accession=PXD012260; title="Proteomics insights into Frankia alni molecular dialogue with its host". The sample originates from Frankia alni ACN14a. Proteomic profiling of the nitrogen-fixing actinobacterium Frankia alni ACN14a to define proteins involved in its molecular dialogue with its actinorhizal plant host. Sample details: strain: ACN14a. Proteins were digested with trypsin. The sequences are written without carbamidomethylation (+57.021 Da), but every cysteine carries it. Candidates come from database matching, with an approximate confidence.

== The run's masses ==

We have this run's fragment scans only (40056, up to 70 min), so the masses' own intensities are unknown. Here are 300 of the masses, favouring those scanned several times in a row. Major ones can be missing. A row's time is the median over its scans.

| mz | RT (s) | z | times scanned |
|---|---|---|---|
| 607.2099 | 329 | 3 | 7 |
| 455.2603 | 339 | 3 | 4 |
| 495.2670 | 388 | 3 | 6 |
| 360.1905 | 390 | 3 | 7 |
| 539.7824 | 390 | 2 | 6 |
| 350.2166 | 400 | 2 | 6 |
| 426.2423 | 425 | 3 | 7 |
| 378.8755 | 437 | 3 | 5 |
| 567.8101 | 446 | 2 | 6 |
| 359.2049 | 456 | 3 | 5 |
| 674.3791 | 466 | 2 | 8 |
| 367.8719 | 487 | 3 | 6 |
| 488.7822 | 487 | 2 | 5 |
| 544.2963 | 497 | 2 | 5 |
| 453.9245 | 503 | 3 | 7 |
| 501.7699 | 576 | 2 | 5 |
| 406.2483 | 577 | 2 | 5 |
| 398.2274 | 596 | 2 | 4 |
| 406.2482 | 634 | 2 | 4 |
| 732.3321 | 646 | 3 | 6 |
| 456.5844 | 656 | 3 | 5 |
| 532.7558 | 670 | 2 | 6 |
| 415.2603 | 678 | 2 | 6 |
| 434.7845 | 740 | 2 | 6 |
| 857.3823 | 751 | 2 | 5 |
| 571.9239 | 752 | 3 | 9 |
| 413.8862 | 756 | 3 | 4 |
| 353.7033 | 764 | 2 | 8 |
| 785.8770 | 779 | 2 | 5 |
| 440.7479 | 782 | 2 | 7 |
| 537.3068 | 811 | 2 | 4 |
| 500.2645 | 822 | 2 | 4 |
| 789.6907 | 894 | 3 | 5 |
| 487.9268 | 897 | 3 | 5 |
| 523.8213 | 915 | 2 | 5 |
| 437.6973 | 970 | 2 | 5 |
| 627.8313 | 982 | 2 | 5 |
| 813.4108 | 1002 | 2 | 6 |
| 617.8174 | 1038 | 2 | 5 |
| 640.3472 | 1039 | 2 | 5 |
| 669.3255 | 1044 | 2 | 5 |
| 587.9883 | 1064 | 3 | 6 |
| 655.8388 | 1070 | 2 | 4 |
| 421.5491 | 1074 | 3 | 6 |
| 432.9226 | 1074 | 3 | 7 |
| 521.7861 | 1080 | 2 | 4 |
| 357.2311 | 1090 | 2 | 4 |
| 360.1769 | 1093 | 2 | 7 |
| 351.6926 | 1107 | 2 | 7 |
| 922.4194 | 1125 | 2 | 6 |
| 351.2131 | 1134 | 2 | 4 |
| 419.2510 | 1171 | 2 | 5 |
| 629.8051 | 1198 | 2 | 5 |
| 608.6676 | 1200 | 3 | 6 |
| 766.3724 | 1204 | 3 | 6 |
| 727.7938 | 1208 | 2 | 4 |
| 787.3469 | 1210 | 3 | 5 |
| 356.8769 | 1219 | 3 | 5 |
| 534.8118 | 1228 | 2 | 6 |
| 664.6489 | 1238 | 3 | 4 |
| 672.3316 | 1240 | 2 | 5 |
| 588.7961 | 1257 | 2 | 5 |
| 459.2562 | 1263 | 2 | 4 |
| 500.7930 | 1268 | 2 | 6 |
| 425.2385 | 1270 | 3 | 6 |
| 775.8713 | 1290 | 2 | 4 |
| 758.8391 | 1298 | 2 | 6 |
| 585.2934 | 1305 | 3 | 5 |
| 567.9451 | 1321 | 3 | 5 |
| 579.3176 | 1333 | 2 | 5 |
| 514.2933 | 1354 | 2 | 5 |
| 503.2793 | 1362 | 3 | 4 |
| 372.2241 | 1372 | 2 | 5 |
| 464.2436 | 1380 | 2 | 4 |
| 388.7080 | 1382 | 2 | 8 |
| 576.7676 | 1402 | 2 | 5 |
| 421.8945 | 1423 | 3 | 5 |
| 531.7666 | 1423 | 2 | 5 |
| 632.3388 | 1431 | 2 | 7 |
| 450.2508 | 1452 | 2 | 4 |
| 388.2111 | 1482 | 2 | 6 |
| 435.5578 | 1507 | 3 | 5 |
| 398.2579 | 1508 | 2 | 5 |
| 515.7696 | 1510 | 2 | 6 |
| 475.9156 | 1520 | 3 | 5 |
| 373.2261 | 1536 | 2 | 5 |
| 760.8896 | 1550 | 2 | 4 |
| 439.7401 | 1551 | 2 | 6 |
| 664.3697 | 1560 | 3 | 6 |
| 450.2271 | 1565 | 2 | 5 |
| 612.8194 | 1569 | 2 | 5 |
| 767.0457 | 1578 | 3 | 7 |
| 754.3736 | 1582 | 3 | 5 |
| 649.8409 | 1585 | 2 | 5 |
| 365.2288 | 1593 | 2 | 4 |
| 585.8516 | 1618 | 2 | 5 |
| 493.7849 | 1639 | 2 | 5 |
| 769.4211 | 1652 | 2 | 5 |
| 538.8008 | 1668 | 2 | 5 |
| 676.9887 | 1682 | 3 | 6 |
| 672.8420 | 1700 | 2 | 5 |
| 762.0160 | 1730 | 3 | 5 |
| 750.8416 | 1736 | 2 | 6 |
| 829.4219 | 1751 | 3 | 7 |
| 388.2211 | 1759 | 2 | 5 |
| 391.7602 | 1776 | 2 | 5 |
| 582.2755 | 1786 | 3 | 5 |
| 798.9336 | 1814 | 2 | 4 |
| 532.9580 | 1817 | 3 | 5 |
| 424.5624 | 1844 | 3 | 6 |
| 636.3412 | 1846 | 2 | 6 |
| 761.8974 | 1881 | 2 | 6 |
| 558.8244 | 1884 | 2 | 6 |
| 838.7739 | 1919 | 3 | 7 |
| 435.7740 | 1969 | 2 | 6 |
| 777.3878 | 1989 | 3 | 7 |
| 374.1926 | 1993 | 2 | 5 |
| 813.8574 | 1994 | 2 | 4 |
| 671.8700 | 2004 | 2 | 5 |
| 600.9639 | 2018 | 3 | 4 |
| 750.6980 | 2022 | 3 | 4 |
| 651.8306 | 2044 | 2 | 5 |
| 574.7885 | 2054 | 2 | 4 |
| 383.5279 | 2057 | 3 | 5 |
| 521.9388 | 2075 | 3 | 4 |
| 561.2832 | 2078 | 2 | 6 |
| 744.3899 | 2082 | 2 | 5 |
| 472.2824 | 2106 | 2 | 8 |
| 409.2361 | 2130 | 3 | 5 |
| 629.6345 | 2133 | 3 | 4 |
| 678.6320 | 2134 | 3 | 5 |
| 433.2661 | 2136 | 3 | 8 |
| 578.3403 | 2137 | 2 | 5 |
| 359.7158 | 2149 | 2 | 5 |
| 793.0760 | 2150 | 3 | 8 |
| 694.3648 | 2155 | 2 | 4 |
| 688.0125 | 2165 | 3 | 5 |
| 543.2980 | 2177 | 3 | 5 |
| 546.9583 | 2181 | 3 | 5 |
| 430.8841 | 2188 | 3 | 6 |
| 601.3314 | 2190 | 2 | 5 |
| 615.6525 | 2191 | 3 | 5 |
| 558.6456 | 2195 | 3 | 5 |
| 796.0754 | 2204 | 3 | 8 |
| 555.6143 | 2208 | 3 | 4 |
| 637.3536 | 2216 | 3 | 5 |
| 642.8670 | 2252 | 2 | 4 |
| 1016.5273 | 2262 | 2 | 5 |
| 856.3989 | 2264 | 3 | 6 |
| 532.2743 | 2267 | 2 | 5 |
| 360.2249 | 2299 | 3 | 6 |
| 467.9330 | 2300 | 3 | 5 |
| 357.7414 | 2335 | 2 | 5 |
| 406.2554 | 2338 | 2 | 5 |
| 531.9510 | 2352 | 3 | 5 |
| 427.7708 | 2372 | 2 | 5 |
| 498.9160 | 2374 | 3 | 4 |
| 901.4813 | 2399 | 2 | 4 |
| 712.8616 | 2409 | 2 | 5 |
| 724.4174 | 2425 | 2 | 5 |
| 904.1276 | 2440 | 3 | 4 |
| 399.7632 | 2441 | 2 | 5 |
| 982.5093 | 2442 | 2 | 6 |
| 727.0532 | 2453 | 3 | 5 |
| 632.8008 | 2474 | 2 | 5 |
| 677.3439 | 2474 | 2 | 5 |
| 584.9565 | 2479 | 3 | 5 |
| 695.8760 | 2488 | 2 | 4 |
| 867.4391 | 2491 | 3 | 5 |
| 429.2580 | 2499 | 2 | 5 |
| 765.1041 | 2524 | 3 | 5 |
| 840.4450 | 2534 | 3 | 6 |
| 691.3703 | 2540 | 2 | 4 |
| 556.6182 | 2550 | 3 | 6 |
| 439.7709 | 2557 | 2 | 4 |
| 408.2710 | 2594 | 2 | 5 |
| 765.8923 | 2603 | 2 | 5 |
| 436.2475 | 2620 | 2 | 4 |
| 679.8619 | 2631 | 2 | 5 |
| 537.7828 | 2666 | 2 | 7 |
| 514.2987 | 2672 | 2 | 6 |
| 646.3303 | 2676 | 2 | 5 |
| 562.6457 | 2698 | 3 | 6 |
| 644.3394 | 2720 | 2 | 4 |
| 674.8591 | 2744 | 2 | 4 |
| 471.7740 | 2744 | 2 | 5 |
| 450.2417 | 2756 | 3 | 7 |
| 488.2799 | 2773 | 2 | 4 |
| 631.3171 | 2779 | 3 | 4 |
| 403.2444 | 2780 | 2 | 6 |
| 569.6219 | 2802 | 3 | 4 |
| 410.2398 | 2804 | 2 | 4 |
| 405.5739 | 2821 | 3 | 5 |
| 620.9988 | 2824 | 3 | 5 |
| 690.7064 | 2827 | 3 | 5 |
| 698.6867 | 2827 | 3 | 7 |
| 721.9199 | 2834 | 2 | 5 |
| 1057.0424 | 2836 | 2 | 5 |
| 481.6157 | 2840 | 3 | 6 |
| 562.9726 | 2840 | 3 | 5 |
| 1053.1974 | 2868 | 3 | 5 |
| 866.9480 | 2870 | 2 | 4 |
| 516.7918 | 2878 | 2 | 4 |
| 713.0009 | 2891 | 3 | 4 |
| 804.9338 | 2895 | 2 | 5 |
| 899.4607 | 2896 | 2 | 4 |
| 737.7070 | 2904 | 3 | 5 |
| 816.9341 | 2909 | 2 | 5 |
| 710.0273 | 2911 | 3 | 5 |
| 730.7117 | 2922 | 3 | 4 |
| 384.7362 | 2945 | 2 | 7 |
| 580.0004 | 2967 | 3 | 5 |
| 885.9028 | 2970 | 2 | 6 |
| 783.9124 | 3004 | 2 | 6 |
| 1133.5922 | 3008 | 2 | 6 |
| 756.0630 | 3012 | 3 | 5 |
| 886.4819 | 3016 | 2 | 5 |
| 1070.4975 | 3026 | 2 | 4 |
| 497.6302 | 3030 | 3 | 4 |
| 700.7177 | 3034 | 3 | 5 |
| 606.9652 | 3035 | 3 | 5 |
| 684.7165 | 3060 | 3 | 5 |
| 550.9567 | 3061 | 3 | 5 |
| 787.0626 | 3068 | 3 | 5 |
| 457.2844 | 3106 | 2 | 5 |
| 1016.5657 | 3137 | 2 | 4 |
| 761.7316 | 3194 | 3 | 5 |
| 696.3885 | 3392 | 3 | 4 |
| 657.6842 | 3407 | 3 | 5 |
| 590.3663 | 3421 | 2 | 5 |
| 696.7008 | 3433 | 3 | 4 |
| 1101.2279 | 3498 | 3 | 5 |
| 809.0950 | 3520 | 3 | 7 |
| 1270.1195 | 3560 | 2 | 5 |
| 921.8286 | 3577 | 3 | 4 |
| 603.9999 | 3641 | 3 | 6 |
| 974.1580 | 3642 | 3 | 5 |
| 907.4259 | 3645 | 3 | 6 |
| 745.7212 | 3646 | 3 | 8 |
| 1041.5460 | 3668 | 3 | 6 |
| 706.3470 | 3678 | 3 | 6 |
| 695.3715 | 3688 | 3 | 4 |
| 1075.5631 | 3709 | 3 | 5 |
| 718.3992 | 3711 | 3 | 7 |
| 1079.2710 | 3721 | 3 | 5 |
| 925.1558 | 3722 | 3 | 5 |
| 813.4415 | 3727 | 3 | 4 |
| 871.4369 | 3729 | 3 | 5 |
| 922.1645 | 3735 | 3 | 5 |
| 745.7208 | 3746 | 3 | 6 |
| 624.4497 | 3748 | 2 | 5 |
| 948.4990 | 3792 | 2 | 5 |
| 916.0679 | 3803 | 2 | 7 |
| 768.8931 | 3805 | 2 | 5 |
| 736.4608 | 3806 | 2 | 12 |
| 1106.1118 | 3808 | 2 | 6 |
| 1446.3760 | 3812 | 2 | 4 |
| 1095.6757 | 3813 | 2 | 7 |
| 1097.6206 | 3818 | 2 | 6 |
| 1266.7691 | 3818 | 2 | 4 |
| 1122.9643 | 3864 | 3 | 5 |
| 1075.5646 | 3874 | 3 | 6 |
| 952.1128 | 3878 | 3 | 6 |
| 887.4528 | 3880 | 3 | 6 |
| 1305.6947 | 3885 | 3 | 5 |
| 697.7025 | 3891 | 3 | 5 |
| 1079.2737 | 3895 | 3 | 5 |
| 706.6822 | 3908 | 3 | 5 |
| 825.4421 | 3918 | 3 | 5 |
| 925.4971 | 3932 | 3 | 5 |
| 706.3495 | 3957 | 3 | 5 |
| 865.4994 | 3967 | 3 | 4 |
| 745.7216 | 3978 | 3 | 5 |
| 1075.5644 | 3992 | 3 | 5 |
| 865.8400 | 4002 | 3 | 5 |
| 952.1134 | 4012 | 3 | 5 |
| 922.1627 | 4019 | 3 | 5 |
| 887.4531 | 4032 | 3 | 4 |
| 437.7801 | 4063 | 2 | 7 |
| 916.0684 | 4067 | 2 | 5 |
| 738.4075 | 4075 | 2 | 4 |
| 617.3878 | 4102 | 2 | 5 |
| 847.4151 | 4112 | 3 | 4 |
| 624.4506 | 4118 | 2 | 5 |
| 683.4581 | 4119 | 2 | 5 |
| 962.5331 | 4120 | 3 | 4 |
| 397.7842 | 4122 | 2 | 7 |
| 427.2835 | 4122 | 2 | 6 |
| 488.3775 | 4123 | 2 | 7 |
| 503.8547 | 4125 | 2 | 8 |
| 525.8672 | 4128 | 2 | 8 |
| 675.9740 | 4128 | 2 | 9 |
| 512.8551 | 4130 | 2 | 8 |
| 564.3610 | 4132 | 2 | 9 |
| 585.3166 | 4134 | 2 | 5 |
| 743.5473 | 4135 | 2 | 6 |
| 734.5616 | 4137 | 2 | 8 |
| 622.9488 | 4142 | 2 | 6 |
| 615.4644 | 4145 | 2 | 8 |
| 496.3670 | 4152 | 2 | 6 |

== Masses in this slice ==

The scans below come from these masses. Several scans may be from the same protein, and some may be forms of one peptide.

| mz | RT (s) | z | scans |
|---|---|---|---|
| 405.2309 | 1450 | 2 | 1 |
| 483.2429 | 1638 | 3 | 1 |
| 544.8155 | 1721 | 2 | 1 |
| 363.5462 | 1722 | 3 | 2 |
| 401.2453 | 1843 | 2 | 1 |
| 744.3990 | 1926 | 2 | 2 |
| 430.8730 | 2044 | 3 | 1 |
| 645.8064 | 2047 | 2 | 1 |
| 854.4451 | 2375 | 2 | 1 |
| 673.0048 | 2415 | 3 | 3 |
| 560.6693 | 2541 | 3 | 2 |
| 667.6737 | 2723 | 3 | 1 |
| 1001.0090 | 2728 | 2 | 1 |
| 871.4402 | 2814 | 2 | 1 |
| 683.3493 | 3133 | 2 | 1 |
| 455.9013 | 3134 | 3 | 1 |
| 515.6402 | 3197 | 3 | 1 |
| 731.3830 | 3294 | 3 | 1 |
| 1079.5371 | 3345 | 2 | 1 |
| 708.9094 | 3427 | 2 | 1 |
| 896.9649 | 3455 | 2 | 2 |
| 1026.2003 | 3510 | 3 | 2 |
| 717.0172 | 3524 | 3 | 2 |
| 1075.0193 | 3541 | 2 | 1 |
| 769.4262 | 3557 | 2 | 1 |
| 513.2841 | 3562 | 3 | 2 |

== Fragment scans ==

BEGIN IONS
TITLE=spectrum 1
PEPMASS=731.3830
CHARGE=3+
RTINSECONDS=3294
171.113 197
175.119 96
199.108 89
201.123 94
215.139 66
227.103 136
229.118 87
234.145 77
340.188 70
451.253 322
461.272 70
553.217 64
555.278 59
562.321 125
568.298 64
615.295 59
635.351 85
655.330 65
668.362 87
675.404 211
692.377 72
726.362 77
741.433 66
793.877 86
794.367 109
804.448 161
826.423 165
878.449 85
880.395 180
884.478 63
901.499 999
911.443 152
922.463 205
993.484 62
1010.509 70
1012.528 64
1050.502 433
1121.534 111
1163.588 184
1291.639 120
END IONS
Peak identities: 234.145: y2 +SK | 461.272: y4 +NL | 562.321: y5 +T | 675.404: y6 +L | 804.448: y7 +E | 901.499: y8 +P | 451.253: y8++ | 171.113: b2 +AV | 635.351: b6 | 692.377: b7 +G | 878.449: b8 +W | 1050.502: b10 +GD | 1163.588: b11 +L | 1291.639: b12 +Q | 884.478: y8-NH3 | 1012.528: y9-NH3 | 199.108: internal PE-CO | 201.123: internal LS | 215.139: internal LT | 227.103: internal PE | 229.118: internal LD | 340.188: internal PEL | 555.278: internal PELTN | 668.362: internal PELTNL
Call: AVLDVHGWGDLQPELTNLSK
Reliability: confident, 99%
Protein: N5,N10-methylenetetrahydromethanopterin reductase-related protein (FRAAL4774, Q0RGH2)

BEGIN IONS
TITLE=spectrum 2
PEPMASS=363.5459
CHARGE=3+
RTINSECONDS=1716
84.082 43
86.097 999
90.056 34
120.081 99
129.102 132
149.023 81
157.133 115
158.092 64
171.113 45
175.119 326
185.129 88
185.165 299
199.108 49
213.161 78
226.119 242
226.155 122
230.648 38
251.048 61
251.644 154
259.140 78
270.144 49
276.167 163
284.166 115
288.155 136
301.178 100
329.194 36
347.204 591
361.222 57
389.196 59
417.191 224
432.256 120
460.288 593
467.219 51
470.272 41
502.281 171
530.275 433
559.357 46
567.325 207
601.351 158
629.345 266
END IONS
Peak identities: 175.119: y1 +R | 276.167: y2 +T | 347.204: y3 +A | 460.288: y4 +L | 230.648: y4++ | 559.357: y5 +V | 417.191: b3 +MRE | 530.275: b4 +L | 629.345: b5 +V | 158.092: y1-NH3 | 259.140: y2-NH3 | 329.194: y3-H2O | 389.196: a3 | 502.281: a4 | 601.351: a5 | 157.133: internal LA-CO | 185.129: internal LA | 185.165: internal LV-CO | 213.161: internal LV | 86.097: imm. L/I
Call: MRELVLATR
Reliability: confident, 99%
Protein: N5,N10-methylenetetrahydromethanopterin reductase-related protein (FRAAL4774, Q0RGH2)

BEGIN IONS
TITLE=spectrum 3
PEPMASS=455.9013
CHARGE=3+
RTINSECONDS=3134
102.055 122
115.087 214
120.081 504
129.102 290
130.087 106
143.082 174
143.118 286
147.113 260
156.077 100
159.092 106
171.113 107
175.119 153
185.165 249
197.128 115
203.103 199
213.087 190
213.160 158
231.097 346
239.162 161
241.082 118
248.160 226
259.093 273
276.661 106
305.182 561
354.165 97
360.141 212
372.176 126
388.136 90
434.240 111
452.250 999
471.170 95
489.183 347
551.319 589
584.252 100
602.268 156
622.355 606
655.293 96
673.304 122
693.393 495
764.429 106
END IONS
Peak identities: 147.113: y1 +K | 248.160: y2 +T | 305.182: y3 +G | 452.250: y4 +F | 551.319: y5 +V | 622.355: y6 +A | 693.393: y7 +A | 764.429: y8 +A | 231.097: b2 +TE | 360.141: b3 +E | 489.183: b4 +E | 602.268: b5 +L | 673.304: b6 +A | 129.102: y1-H2O | 130.087: y1-NH3 | 434.240: y4-H2O | 213.087: b2-H2O | 471.170: b4-H2O | 584.252: b5-H2O | 655.293: b6-H2O | 203.103: a2 | 115.087: internal AA-CO | 143.082: internal AA | 143.118: internal AV-CO | 171.113: internal AV | 241.082: internal EE-H2O | 259.093: internal EE | 354.165: internal EEL-H2O | 372.176: internal EEL | 388.136: internal EEE | 102.055: imm. E | 120.081: imm. F
Call: TEEELAAAVFGTK
Reliability: confident, 99%
Protein: N5,N10-methylenetetrahydromethanopterin reductase-related protein (FRAAL4774, Q0RGH2)

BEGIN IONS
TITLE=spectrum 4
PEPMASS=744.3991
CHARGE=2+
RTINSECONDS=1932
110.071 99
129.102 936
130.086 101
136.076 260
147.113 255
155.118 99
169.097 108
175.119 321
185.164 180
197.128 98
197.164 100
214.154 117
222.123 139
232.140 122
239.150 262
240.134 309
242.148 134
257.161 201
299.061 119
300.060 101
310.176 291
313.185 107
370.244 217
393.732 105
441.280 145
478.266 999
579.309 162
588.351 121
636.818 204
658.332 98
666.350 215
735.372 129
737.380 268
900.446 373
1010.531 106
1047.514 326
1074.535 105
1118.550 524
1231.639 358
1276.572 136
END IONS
Peak identities: 147.113: y1 +K | 310.176: y2 +Y | 478.266: y4 +PA | 579.309: y5 +T | 666.350: y6 +S | 737.380: y7 +A | 900.446: y8 +Y | 1047.514: y9 +F | 1118.550: y10 +A | 1231.639: y11 +I | 257.161: b2 +KQ | 370.244: b3 +I | 441.280: b4 +A | 588.351: b5 +F | 1010.531: b9 | 129.102: y1-H2O | 130.086: y1-NH3 | 239.150: b2-H2O | 240.134: b2-NH3 | 169.097: internal PA | 214.154: internal QI-CO | 242.148: internal QI | 313.185: internal QIA | 136.076: imm. Y
Call: KQIAFYASTPAYK
Reliability: confident, 99%
Protein: N5,N10-methylenetetrahydromethanopterin reductase-related protein (FRAAL4774, Q0RGH2)

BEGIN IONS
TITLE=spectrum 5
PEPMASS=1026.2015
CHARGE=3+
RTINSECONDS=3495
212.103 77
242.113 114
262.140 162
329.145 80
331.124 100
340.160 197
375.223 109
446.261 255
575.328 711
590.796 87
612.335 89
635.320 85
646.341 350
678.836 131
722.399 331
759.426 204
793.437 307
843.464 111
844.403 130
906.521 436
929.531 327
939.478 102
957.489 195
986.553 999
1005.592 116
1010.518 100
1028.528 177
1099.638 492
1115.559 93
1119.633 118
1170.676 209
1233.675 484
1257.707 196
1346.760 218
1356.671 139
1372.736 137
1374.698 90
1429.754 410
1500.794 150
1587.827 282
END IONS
Peak identities: nothing assigned
Call: no reliable match
Seems to contain ions of: EVETKEQIASTASISAGDSAIGGLIAEALDK, charge 3, m/z 1025.53; its peaks: 262.140: y2 | 375.223: y3 | 446.261: y4 | 646.341: y6 | 759.426: y7 | 844.403: b7 | 929.531: y9 | 957.489: b8 | 986.553: y10 | 1028.528: b9 | 1099.638: y11 | 1115.559: b10 | 1170.676: y12 | 1257.707: y13 | 1372.736: y14 | 1429.754: y15 | 1500.794: y16 | 1587.827: y17

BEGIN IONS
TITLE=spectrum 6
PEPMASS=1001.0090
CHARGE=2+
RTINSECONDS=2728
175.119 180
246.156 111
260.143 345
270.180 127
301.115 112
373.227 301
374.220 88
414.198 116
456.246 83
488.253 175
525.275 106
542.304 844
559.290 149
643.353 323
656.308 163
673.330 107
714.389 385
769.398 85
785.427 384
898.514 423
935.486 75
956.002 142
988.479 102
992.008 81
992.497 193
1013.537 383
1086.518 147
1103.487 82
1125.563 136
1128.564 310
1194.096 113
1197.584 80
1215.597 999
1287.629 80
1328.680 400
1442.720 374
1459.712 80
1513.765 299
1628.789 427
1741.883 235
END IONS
Peak identities: 175.119: y1 +R | 246.156: y2 +A | 542.304: y6 | 643.353: y7 +T | 714.389: y8 +A | 785.427: y9 +A | 898.514: y10 +L | 1013.537: y11 +D | 1128.564: y12 +D | 1215.597: y13 +S | 1328.680: y14 +L | 1442.720: y15 +N | 1513.765: y16 +A | 1628.789: y17 +D | 1741.883: y18 +I | 935.486: y19++ +K | 260.143: b2 +MK | 373.227: b3 +I | 488.253: b4 +D | 559.290: b5 +A | 673.330: b6 +N | 988.479: b9 +LSD | 1287.629: b12 +DLA | 1459.712: b14 +AT | 525.275: y6-NH3 | 1197.584: y13-H2O | 656.308: b6-NH3 | 769.398: b7-NH3 | 992.008: parent-H2O++ | 992.497: parent-NH3++ | 301.115: internal DAN | 414.198: internal IDAN
Call: MKIDANLSDDLAATPAGAAR
Reliability: confident, 99%
Protein: N5,N10-methylenetetrahydromethanopterin reductase-related protein (FRAAL4774, Q0RGH2)

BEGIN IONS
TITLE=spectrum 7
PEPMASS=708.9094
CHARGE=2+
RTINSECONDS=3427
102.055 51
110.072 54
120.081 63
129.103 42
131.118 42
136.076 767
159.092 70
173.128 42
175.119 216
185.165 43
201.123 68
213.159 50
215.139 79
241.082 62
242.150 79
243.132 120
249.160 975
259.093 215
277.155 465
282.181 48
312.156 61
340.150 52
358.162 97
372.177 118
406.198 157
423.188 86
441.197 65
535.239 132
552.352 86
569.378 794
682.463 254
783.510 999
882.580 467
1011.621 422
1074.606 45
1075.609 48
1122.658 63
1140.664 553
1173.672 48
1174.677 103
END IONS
Peak identities: 175.119: y1 +R | 569.378: y5 | 682.463: y6 +L | 783.510: y7 +T | 882.580: y8 +V | 1011.621: y9 +E | 1140.664: y10 +E | 277.155: b2 +YL | 406.198: b3 +E | 535.239: b4 +E | 552.352: y5-NH3 | 1122.658: y10-H2O | 249.160: a2 | 173.128: internal VT-CO | 201.123: internal VT | 215.139: internal TL | 241.082: internal EE-H2O | 259.093: internal EE | 282.181: internal LPA | 340.150: internal EEV-H2O | 358.162: internal EEV | 372.177: internal LEE | 102.055: imm. E | 136.076: imm. Y
Call: YLEEVTLPALLR
Reliability: confident, 99%
Protein: N5,N10-methylenetetrahydromethanopterin reductase-related protein (FRAAL4774, Q0RGH2)

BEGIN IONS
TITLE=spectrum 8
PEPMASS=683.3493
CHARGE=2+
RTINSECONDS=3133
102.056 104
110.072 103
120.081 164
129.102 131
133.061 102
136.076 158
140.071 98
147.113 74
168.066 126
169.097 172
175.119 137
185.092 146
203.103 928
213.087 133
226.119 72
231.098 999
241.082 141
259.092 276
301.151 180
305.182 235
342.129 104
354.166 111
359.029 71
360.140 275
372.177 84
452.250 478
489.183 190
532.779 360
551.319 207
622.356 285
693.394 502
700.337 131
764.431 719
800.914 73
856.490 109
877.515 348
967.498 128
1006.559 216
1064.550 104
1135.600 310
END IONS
The same neutral mass as scan 3, in a different charge state and at about the same time. The peaks in common include that scan's b4, y1, y3, y4, y5, y6, y7 and y8.
Peak identities: 147.113: y1 +K | 305.182: y3 +GT | 452.250: y4 +F | 551.319: y5 +V | 622.356: y6 +A | 693.394: y7 +A | 764.431: y8 +A | 877.515: y9 +L | 1006.559: y10 +E | 1135.600: y11 +E | 231.098: b2 +TE | 360.140: b3 +E | 489.183: b4 +E | 129.102: y1-H2O | 213.087: b2-H2O | 342.129: b3-H2O | 203.103: a2 | 241.082: internal EE-H2O | 259.092: internal EE | 354.166: internal EEL-H2O | 372.177: internal EEL | 102.056: imm. E | 120.081: imm. F
Call: TEEELAAAVFGTK
Reliability: confident, 99%
Protein: N5,N10-methylenetetrahydromethanopterin reductase-related protein (FRAAL4774, Q0RGH2)

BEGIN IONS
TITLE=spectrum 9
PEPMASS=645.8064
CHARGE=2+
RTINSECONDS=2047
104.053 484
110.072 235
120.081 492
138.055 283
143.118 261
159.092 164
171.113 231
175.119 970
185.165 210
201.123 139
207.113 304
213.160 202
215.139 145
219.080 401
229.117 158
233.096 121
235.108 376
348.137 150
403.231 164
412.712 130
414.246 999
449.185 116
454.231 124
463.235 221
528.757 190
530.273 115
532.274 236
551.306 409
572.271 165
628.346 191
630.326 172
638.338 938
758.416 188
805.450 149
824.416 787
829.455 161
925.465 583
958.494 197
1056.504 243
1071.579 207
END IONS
Peak identities: 175.119: y1 +R | 414.246: y4 +PAA | 551.306: y5 +H | 638.338: y6 +S | 824.416: y7 +W | 412.712: y7++ | 925.465: y8 +T | 463.235: y8++ | 1056.504: y9 +M | 528.757: y9++ | 572.271: y10++ +S | 235.108: b2 +FS | 454.231: y8-H2O++ | 348.137: b3-H2O | 449.185: b4-H2O | 207.113: a2 | 219.080: internal SM | 233.096: internal MT | 104.053: imm. M | 110.072: imm. H | 120.081: imm. F | 159.092: imm. W
Call: FSMTWSHPAAR
Reliability: confident, 99%
Protein: N5,N10-methylenetetrahydromethanopterin reductase-related protein (FRAAL4774, Q0RGH2)

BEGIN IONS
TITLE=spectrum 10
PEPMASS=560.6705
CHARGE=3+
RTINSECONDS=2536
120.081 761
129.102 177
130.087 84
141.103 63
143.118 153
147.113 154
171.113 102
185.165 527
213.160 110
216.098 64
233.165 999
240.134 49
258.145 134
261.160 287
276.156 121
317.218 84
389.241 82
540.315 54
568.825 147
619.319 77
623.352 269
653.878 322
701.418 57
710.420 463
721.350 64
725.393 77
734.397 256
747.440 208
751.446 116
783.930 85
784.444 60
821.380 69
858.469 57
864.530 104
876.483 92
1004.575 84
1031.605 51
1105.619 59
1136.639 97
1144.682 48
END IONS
Peak identities: 147.113: y1 +K | 276.156: y2 +E | 389.241: y3 +I | 623.352: y5 +PH | 751.446: y6 +K | 864.530: y7 +I | 540.315: y9++ +SQ | 1136.639: y10 +G | 568.825: y10++ | 653.878: y12++ +GL | 710.420: y13++ +L | 261.160: b2 +FI | 129.102: y1-H2O | 130.087: y1-NH3 | 258.145: y2-H2O | 701.418: y13-H2O++ | 233.165: a2 | 143.118: internal LG-CO | 171.113: internal LG | 216.098: internal SQ | 120.081: imm. F
Call: FILGLGSQIKPHIEK
Reliability: probable, 90%
Protein: N5,N10-methylenetetrahydromethanopterin reductase-related protein (FRAAL4774, Q0RGH2)
Another precursor seems to contribute: LVGGTFTKEPYGIGIK, charge 3, m/z 560.65; its peaks: 213.160: b2 | 317.218: y3 | 747.440: y7 | 876.483: y8 | 1004.575: y9 | 1105.619: y10

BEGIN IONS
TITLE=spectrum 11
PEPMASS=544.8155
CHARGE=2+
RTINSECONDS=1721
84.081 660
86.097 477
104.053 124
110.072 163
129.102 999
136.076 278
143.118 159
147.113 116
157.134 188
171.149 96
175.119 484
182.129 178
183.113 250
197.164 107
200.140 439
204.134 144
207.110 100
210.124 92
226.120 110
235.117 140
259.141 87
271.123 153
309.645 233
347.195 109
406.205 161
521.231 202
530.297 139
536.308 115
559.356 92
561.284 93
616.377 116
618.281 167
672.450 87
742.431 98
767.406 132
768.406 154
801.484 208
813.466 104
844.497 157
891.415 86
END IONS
Peak identities: 175.119: y1 +R | 559.356: y5 | 801.484: y7 +EL | 742.431: b6 | 813.466: b7 +A | 259.141: y2-NH3 | 271.123: b2-NH3 | 536.308: parent-NH3++ | 86.097: imm. L/I | 104.053: imm. M
Call: MRELVLATR
Reliability: confident, 99%
Protein: N5,N10-methylenetetrahydromethanopterin reductase-related protein (FRAAL4774, Q0RGH2)

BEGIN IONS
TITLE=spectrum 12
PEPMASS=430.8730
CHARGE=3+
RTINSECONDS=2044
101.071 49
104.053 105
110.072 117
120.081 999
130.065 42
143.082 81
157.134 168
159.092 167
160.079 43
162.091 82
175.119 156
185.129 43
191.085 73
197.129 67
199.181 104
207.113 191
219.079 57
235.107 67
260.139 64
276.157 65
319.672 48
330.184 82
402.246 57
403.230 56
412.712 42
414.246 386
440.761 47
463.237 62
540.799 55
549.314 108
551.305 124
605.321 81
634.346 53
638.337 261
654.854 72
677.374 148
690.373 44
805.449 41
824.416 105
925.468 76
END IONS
Same neutral mass as scan 9, in a different charge state and at about the same time. Recurring here: that scan's y1, y4, y5, y6, y7, y7++, y8 and y8++.
Peak identities: 175.119: y1 +R | 414.246: y4 +PAA | 551.305: y5 +H | 276.157: y5++ | 638.337: y6 +S | 319.672: y6++ | 824.416: y7 +W | 412.712: y7++ | 925.468: y8 +T | 463.237: y8++ | 235.107: b2 +FS | 207.113: a2 | 143.082: internal AA | 191.085: internal SM-CO | 219.079: internal SM | 104.053: imm. M | 110.072: imm. H | 120.081: imm. F | 159.092: imm. W
Call: FSMTWSHPAAR
Reliability: confident, 99%
Protein: N5,N10-methylenetetrahydromethanopterin reductase-related protein (FRAAL4774, Q0RGH2)

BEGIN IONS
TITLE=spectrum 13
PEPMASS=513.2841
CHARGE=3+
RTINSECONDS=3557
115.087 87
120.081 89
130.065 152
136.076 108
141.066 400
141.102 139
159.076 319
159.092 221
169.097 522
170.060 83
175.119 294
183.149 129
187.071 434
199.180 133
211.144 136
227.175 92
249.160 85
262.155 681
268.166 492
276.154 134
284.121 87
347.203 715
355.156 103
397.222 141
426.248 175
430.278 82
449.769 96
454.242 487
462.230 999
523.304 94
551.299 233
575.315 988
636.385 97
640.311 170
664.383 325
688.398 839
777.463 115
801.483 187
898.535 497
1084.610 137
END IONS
Peak identities: 175.119: y1 +R | 347.203: y3 +AT | 462.230: y4 +D | 575.315: y5 +L | 688.398: y6 +L | 801.483: y7 +L | 898.535: y8 +P | 449.769: y8++ | 1084.610: y9 +W | 187.071: b2 +AD | 284.121: b3 +P | 640.311: b6 +AVW | 159.076: a2 | 141.102: internal PA-CO | 169.097: internal PA | 183.149: internal PL-CO | 199.180: internal LL-CO | 211.144: internal PL | 227.175: internal LL | 268.166: internal PAV | 397.222: internal WPL | 454.242: internal PAVW | 551.299: internal PAVWP | 664.383: internal PAVWPL | 159.092: imm. W
Call: ADPAVWPLLLDATR
Reliability: confident, 99%
Protein: N5,N10-methylenetetrahydromethanopterin reductase-related protein (FRAAL4774, Q0RGH2)

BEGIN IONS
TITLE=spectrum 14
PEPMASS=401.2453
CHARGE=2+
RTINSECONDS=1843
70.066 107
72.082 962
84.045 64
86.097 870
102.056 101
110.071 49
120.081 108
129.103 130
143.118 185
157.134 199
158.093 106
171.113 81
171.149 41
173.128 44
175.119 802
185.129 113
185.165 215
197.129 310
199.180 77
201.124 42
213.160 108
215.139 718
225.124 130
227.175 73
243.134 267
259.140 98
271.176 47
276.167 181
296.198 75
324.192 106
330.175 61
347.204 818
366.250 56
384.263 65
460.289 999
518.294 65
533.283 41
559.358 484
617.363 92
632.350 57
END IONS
Relative to scan 2, the neutral mass is about 287.14 Da lighter. Recurring here: that scan's y1, y2, y3, y4 and y5. Moved by the same mass: that scan's b4 to 243.134 (b2 here).
Peak identities: 175.119: y1 +R | 276.167: y2 +T | 347.204: y3 +A | 460.289: y4 +L | 559.358: y5 +V | 243.134: b2 +EL | 158.093: y1-NH3 | 259.140: y2-NH3 | 330.175: y3-NH3 | 271.176: y5-H2O++ | 225.124: b2-H2O | 324.192: b3-H2O | 102.056: a1 | 215.139: a2 | 157.134: internal LA-CO | 185.129: internal LA | 185.165: internal LV-CO | 213.160: internal LV | 72.082: imm. V | 84.045: imm. E-H2O | 86.097: imm. L/I
Call: ELVLATR
Reliability: confident, 99%
Protein: N5,N10-methylenetetrahydromethanopterin reductase-related protein (FRAAL4774, Q0RGH2)

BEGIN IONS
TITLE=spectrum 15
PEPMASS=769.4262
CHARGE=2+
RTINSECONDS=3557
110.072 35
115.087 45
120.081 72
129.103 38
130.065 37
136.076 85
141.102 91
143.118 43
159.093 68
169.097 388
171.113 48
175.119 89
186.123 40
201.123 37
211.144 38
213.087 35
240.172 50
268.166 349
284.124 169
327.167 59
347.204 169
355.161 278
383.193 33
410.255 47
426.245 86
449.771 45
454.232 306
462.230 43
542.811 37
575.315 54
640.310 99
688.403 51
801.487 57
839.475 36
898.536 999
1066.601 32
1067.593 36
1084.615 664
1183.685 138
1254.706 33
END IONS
The same neutral mass as scan 13, in a different charge state and at about the same time. Shared peaks include scan 13's y3, y4, y5, y6, y7, y8, y8++ and y9.
Peak identities: 175.119: y1 +R | 347.204: y3 +AT | 462.230: y4 +D | 575.315: y5 +L | 688.403: y6 +L | 801.487: y7 +L | 898.536: y8 +P | 449.771: y8++ | 1084.615: y9 +W | 542.811: y9++ | 1183.685: y10 +V | 284.124: b3 +ADP | 355.161: b4 +A | 454.232: b5 +V | 640.310: b6 +W | 1066.601: y9-H2O | 1067.593: y9-NH3 | 327.167: a4 | 141.102: internal PA-CO | 143.118: internal AV-CO | 169.097: internal PA | 171.113: internal AV | 211.144: internal PL | 213.087: internal DP | 268.166: internal PAV | 383.193: internal DPAV | 159.093: imm. W
Call: ADPAVWPLLLDATR
Reliability: confident, 98%
Protein: N5,N10-methylenetetrahydromethanopterin reductase-related protein (FRAAL4774, Q0RGH2)

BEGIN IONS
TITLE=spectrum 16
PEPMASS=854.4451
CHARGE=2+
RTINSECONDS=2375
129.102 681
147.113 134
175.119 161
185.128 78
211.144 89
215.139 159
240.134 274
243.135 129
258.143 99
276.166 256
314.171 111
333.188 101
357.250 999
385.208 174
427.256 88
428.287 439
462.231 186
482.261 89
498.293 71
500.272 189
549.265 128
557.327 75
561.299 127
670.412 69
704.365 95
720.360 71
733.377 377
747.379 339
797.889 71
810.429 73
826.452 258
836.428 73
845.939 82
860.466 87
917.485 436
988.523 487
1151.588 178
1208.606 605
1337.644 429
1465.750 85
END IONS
Peak identities: 175.119: y1 +R | 276.166: y2 +T | 462.231: y4 +GE | 561.299: y5 +V | 747.379: y6 +W | 860.466: y7 +I | 917.485: y8 +G | 988.523: y9 +A | 1151.588: y10 +Y | 1208.606: y11 +G | 1337.644: y12 +E | 1465.750: y13 +K | 733.377: y13++ | 797.889: y14++ +E | 243.135: b2 +IE | 500.272: b4 +KE | 720.360: b6 +GY | 482.261: b4-H2O | 215.139: a2 | 240.134: internal EK-H2O | 258.143: internal EK
Call: IEKEGYAGIWVGETR
Reliability: probable, 90%
Protein: N5,N10-methylenetetrahydromethanopterin reductase-related protein (FRAAL4774, Q0RGH2)

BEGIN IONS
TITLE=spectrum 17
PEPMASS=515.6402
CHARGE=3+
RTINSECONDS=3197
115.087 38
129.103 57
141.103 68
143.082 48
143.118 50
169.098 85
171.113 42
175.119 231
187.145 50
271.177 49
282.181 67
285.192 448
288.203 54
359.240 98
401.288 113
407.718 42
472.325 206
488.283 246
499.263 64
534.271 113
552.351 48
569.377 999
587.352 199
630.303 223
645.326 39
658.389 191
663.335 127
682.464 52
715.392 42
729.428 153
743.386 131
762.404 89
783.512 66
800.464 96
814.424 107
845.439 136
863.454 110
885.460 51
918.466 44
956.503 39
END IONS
Compared with scan 7, the neutral mass is about 128.09 Da heavier. Recurring here: that scan's y1, y5, y6 and y7. Moved by the same mass: scan 7's b4 to 663.335 (b5 here).
Peak identities: 175.119: y1 +R | 288.203: y2 +L | 401.288: y3 +L | 472.325: y4 +A | 569.377: y5 +P | 285.192: y5++ | 682.464: y6 +L | 783.512: y7 +T | 663.335: b5 | 762.404: b6 +V | 863.454: b7 +T | 271.177: y2-NH3 | 552.351: y5-NH3 | 645.326: b5-H2O | 845.439: b7-H2O | 141.103: internal PA-CO | 169.098: internal PA | 282.181: internal LPA
Call: KYLEEVTLPALLR
Reliability: confident, 99%
Protein: N5,N10-methylenetetrahydromethanopterin reductase-related protein (FRAAL4774, Q0RGH2)

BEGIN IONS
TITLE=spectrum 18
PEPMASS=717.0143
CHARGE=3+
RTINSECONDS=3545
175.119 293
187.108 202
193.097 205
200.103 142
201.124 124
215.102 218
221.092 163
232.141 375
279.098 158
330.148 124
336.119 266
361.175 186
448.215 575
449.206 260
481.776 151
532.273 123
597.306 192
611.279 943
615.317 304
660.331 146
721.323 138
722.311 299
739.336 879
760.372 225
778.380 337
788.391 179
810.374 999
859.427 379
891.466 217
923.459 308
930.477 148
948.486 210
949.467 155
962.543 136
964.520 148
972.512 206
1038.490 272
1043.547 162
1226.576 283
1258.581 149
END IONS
Peak identities: 175.119: y1 +R | 232.141: y2 +G | 448.215: y4 +SE | 611.279: y5 +Y | 739.336: y6 +Q | 810.374: y7 +A | 923.459: y8 +L | 1038.490: y9 +D | 1258.581: y11 +GY | 330.148: b3 +TPM | 615.317: b6 +TLA | 778.380: b7 +Y | 891.466: b8 +L | 948.486: b9 +G | 1226.576: b11 +YD | 721.323: y6-H2O | 722.311: y6-NH3 | 597.306: b6-H2O | 760.372: b7-H2O | 930.477: b9-H2O | 193.097: internal GY-CO | 200.103: internal AQ | 221.092: internal GY | 279.098: internal YD | 336.119: internal GYD | 449.206: internal LGYD
Call: TPMTLAYLGYDLAQYSEGR
Reliability: confident, 99%
Protein: N5,N10-methylenetetrahydromethanopterin reductase-related protein (FRAAL4774, Q0RGH2)

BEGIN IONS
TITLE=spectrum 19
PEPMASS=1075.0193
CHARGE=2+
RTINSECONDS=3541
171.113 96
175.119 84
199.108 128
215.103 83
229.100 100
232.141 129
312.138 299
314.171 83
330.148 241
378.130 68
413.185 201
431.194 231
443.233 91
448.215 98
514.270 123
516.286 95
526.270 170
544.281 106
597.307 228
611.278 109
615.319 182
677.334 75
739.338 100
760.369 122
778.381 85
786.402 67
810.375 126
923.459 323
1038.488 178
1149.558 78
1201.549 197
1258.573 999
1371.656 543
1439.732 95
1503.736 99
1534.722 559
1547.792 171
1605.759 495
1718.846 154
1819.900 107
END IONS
Same neutral mass as scan 18, in a different charge state and at about the same time. The peaks in common include scan 18's y2, y4, y5, y6, y7, y8, y9 and y11.
Peak identities: 175.119: y1 +R | 232.141: y2 +G | 448.215: y4 +SE | 611.278: y5 +Y | 739.338: y6 +Q | 810.375: y7 +A | 923.459: y8 +L | 1038.488: y9 +D | 1201.549: y10 +Y | 1258.573: y11 +G | 1371.656: y12 +L | 1534.722: y13 +Y | 1605.759: y14 +A | 1718.846: y15 +L | 1819.900: y16 +T | 199.108: b2 +TP | 330.148: b3 +M | 431.194: b4 +T | 544.281: b5 +L | 615.319: b6 +A | 778.381: b7 +Y | 312.138: b3-H2O | 413.185: b4-H2O | 526.270: b5-H2O | 597.307: b6-H2O | 760.369: b7-H2O | 171.113: a2 | 516.286: a5 | 229.100: internal PM | 443.233: internal PMTL | 514.270: internal PMTLA | 677.334: internal PMTLAY
Call: TPMTLAYLGYDLAQYSEGR
Reliability: confident, 99%
Protein: N5,N10-methylenetetrahydromethanopterin reductase-related protein (FRAAL4774, Q0RGH2)

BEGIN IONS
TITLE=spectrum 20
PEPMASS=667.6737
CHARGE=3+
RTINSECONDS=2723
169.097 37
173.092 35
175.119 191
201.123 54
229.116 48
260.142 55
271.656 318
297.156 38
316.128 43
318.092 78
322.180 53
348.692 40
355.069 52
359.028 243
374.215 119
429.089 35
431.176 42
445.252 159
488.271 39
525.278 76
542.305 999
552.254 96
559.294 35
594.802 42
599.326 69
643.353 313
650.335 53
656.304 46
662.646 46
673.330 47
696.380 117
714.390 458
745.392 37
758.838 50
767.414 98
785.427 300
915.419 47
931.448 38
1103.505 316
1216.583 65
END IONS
Same neutral mass as scan 6, in a different charge state and at about the same time. Recurring here: that scan's b2, b5, b6, y1, y6, y7, y8 and y9.
Peak identities: 175.119: y1 +R | 374.215: y4 +GAA | 445.252: y5 +A | 542.305: y6 +P | 271.656: y6++ | 643.353: y7 +T | 322.180: y7++ | 714.390: y8 +A | 785.427: y9 +A | 260.142: b2 +MK | 559.294: b5 +IDA | 673.330: b6 +N | 1103.505: b10 | 552.254: b10++ | 1216.583: b11 +L | 525.278: y6-NH3 | 696.380: y8-H2O | 348.692: y8-H2O++ | 767.414: y9-H2O | 656.304: b6-NH3 | 169.097: internal PA | 173.092: internal AT | 201.123: internal LS | 297.156: internal PAGA | 318.092: internal SDD | 431.176: internal LSDD
Call: MKIDANLSDDLAATPAGAAR
Reliability: confident, 99%
Protein: N5,N10-methylenetetrahydromethanopterin reductase-related protein (FRAAL4774, Q0RGH2)

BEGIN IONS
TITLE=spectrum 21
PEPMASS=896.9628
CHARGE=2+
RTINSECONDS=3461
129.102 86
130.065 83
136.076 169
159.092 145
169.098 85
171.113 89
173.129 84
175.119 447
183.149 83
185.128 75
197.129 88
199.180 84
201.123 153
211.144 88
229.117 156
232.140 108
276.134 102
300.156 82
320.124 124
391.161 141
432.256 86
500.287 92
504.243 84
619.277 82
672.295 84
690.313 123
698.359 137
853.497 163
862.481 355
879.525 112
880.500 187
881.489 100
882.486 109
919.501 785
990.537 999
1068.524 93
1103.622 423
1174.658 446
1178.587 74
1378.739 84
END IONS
Peak identities: 175.119: y1 +R | 232.140: y2 +G | 432.256: y4 +TV | 862.481: y8 | 919.501: y9 +G | 990.537: y10 +A | 1103.622: y11 +I | 1174.658: y12 +A | 1378.739: y14 +GF | 300.156: b3 +ADL | 619.277: b6 +DGF | 690.313: b7 +A | 672.295: b7-H2O | 173.129: internal VT-CO | 185.128: internal AI | 201.123: internal VT | 229.117: internal DL | 276.134: internal GFA | 320.124: internal DGF | 391.161: internal DGFA
Call: ADLDGFAIAGPSFVTVGR
Reliability: confident, 99%
Protein: N5,N10-methylenetetrahydromethanopterin reductase-related protein (FRAAL4774, Q0RGH2)

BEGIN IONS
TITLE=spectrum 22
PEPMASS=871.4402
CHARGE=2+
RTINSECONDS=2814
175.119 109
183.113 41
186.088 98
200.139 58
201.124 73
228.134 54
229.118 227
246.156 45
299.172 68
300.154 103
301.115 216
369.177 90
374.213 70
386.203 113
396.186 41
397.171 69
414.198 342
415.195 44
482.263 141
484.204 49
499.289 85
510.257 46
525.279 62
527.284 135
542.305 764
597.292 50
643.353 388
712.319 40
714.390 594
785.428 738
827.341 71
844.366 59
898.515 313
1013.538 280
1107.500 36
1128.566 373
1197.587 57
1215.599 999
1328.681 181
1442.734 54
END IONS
Compared with scan 20, the neutral mass is about 259.13 Da lighter. Shared peaks include scan 20's y1, y4, y6, y7, y8 and y9. Shifted by that mass: that scan's b5 to 300.154 (b3 here), b6 to 414.198 (b4 here), b10 to 844.366 (b8 here).
Peak identities: 175.119: y1 +R | 246.156: y2 +A | 374.213: y4 +GA | 542.305: y6 +PA | 643.353: y7 +T | 714.390: y8 +A | 785.428: y9 +A | 898.515: y10 +L | 1013.538: y11 +D | 1128.566: y12 +D | 1215.599: y13 +S | 1328.681: y14 +L | 1442.734: y15 +N | 229.118: b2 +ID | 300.154: b3 +A | 414.198: b4 +N | 527.284: b5 +L | 844.366: b8 +SDD | 525.279: y6-NH3 | 1197.587: y13-H2O | 396.186: b4-H2O | 397.171: b4-NH3 | 510.257: b5-NH3 | 597.292: b6-NH3 | 712.319: b7-NH3 | 827.341: b8-NH3 | 201.124: a2 | 386.203: a4 | 499.289: a5 | 186.088: internal AN | 200.139: internal NL-CO | 228.134: internal NL | 299.172: internal ANL | 301.115: internal DAN
Call: IDANLSDDLAATPAGAAR
Reliability: confident, 99%
Protein: N5,N10-methylenetetrahydromethanopterin reductase-related protein (FRAAL4774, Q0RGH2)

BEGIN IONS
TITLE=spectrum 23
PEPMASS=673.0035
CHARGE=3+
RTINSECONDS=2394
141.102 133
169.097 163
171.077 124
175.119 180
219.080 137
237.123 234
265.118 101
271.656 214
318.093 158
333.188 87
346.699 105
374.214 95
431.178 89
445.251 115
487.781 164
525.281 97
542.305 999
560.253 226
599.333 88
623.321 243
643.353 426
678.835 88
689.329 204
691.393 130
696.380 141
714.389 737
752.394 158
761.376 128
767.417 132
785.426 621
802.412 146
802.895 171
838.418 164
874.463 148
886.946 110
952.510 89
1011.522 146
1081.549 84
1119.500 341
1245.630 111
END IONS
Relative to scan 6, this peptide measures about 15.99 Da heavier. The peaks in common include that scan's y1, y6, y7, y8 and y9. Shifted by that mass: that scan's b6 to 689.329.
Peak identities: 175.119: y1 +R | 374.214: y4 +GAA | 445.251: y5 +A | 542.305: y6 +P | 271.656: y6++ | 643.353: y7 +T | 714.389: y8 +A | 785.426: y9 +A | 689.329: b6 | 802.412: b7 +L | 1119.500: b10 +SDD | 560.253: b10++ | 525.281: y6-NH3 | 696.380: y8-H2O | 767.417: y9-H2O | 141.102: internal PA-CO | 169.097: internal PA | 318.093: internal SDD | 431.178: internal LSDD
Call: M(ox)KIDANLSDDLAATPAGAAR
Reliability: confident, 99%
Protein: N5,N10-methylenetetrahydromethanopterin reductase-related protein (FRAAL4774, Q0RGH2)

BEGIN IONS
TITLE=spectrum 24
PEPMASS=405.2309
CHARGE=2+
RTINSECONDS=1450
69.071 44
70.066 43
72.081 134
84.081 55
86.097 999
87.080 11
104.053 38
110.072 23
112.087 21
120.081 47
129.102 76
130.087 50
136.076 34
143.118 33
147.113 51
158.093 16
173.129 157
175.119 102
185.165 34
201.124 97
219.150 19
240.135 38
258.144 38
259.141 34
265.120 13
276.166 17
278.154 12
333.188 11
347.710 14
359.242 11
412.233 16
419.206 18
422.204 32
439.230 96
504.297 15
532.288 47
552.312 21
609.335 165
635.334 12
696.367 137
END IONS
Peak identities: 175.119: y1 +R | 276.166: y2 +T | 439.230: y3 +Y | 552.312: y4 +I | 609.335: y5 +G | 696.367: y6 +S | 201.124: b2 +IS | 258.144: b3 +G | 635.334: b6 +IYT | 158.093: y1-NH3 | 259.141: y2-NH3 | 422.204: y3-NH3 | 240.135: b3-H2O | 173.129: a2 | 265.120: internal YT | 86.097: imm. L/I | 112.087: imm. R-NH3 | 136.076: imm. Y
Call: ISGIYTR
Reliability: confident, 99%
Protein: N5,N10-methylenetetrahydromethanopterin reductase-related protein (FRAAL4774, Q0RGH2)

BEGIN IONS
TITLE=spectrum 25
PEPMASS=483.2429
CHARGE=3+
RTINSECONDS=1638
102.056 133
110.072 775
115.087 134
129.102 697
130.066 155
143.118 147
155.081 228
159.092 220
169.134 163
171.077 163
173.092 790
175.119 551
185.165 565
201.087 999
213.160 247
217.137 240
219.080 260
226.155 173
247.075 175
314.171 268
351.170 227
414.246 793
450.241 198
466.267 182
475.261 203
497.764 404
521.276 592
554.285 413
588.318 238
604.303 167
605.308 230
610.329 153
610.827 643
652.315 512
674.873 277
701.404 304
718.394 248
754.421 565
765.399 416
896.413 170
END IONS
Peak identities: 175.119: y1 +R | 414.246: y4 +PAA | 896.413: b7 | 110.072: imm. H | 159.092: imm. W
Call: RFSMTWSHPAAR via the M+1 peak
Reliability: possible, 40%
Protein: N5,N10-methylenetetrahydromethanopterin reductase-related protein (FRAAL4774, Q0RGH2), if the peptide is right

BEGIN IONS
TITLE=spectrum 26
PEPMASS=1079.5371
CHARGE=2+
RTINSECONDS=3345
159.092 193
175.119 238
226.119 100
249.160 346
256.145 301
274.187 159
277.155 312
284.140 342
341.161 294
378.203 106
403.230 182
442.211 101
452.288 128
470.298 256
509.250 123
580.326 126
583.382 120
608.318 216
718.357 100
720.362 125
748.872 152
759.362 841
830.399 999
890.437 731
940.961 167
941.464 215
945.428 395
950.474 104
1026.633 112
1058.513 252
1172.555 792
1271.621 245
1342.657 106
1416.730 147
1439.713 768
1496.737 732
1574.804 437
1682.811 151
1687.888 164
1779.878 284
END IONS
Peak identities: nothing assigned
Call: no peptide assigned

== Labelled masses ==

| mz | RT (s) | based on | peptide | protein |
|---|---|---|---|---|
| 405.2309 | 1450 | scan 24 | ISGIYTR | N5,N10-methylenetetrahydromethanopterin reductase-related protein (Q0RGH2) |
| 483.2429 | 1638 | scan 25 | RFSMTWSHPAAR via the M+1 peak (only a guess) | N5,N10-methylenetetrahydromethanopterin reductase-related protein (Q0RGH2), if the peptide is right |
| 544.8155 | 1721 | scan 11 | MRELVLATR | N5,N10-methylenetetrahydromethanopterin reductase-related protein (Q0RGH2) |
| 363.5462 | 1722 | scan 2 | MRELVLATR | N5,N10-methylenetetrahydromethanopterin reductase-related protein (Q0RGH2) |
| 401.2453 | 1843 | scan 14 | ELVLATR | N5,N10-methylenetetrahydromethanopterin reductase-related protein (Q0RGH2) |
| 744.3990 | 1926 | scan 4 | KQIAFYASTPAYK | N5,N10-methylenetetrahydromethanopterin reductase-related protein (Q0RGH2) |
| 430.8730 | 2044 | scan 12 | FSMTWSHPAAR | N5,N10-methylenetetrahydromethanopterin reductase-related protein (Q0RGH2) |
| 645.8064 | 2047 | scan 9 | FSMTWSHPAAR | N5,N10-methylenetetrahydromethanopterin reductase-related protein (Q0RGH2) |
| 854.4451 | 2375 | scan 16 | IEKEGYAGIWVGETR | N5,N10-methylenetetrahydromethanopterin reductase-related protein (Q0RGH2) |
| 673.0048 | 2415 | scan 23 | M(ox)KIDANLSDDLAATPAGAAR | N5,N10-methylenetetrahydromethanopterin reductase-related protein (Q0RGH2) |
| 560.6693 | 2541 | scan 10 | FILGLGSQIKPHIEK | N5,N10-methylenetetrahydromethanopterin reductase-related protein (Q0RGH2) |
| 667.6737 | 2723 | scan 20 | MKIDANLSDDLAATPAGAAR | N5,N10-methylenetetrahydromethanopterin reductase-related protein (Q0RGH2) |
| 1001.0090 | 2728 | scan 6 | MKIDANLSDDLAATPAGAAR | N5,N10-methylenetetrahydromethanopterin reductase-related protein (Q0RGH2) |
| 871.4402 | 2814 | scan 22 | IDANLSDDLAATPAGAAR | N5,N10-methylenetetrahydromethanopterin reductase-related protein (Q0RGH2) |
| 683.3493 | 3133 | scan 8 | TEEELAAAVFGTK | N5,N10-methylenetetrahydromethanopterin reductase-related protein (Q0RGH2) |
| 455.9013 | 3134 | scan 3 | TEEELAAAVFGTK | N5,N10-methylenetetrahydromethanopterin reductase-related protein (Q0RGH2) |
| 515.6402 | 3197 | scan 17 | KYLEEVTLPALLR | N5,N10-methylenetetrahydromethanopterin reductase-related protein (Q0RGH2) |
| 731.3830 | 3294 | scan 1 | AVLDVHGWGDLQPELTNLSK | N5,N10-methylenetetrahydromethanopterin reductase-related protein (Q0RGH2) |
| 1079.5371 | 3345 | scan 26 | unlabelled | - |
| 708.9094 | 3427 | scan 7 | YLEEVTLPALLR | N5,N10-methylenetetrahydromethanopterin reductase-related protein (Q0RGH2) |
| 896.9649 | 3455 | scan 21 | ADLDGFAIAGPSFVTVGR | N5,N10-methylenetetrahydromethanopterin reductase-related protein (Q0RGH2) |
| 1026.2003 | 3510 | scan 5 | unlabelled | - |
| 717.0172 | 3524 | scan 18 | TPMTLAYLGYDLAQYSEGR | N5,N10-methylenetetrahydromethanopterin reductase-related protein (Q0RGH2) |
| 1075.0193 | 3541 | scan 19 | TPMTLAYLGYDLAQYSEGR | N5,N10-methylenetetrahydromethanopterin reductase-related protein (Q0RGH2) |
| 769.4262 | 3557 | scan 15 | ADPAVWPLLLDATR | N5,N10-methylenetetrahydromethanopterin reductase-related protein (Q0RGH2) |
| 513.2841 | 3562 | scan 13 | ADPAVWPLLLDATR | N5,N10-methylenetetrahydromethanopterin reductase-related protein (Q0RGH2) |

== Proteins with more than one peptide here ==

- Scans 1, 2, 3, 4, 6, 7, 8, 9, 10, 11, 12, 13, 14, 15, 16, 17, 18, 19, 20, 21, 22, 23 and 24: 16 peptides of N5,N10-methylenetetrahydromethanopterin reductase-related protein (FRAAL4774, Q0RGH2). These scans cover residues 1-35, 65-98, 100-119, 188-200, 208-271, 307-313 and 322-335 of its 335 residues. Scan 25 may belong here too.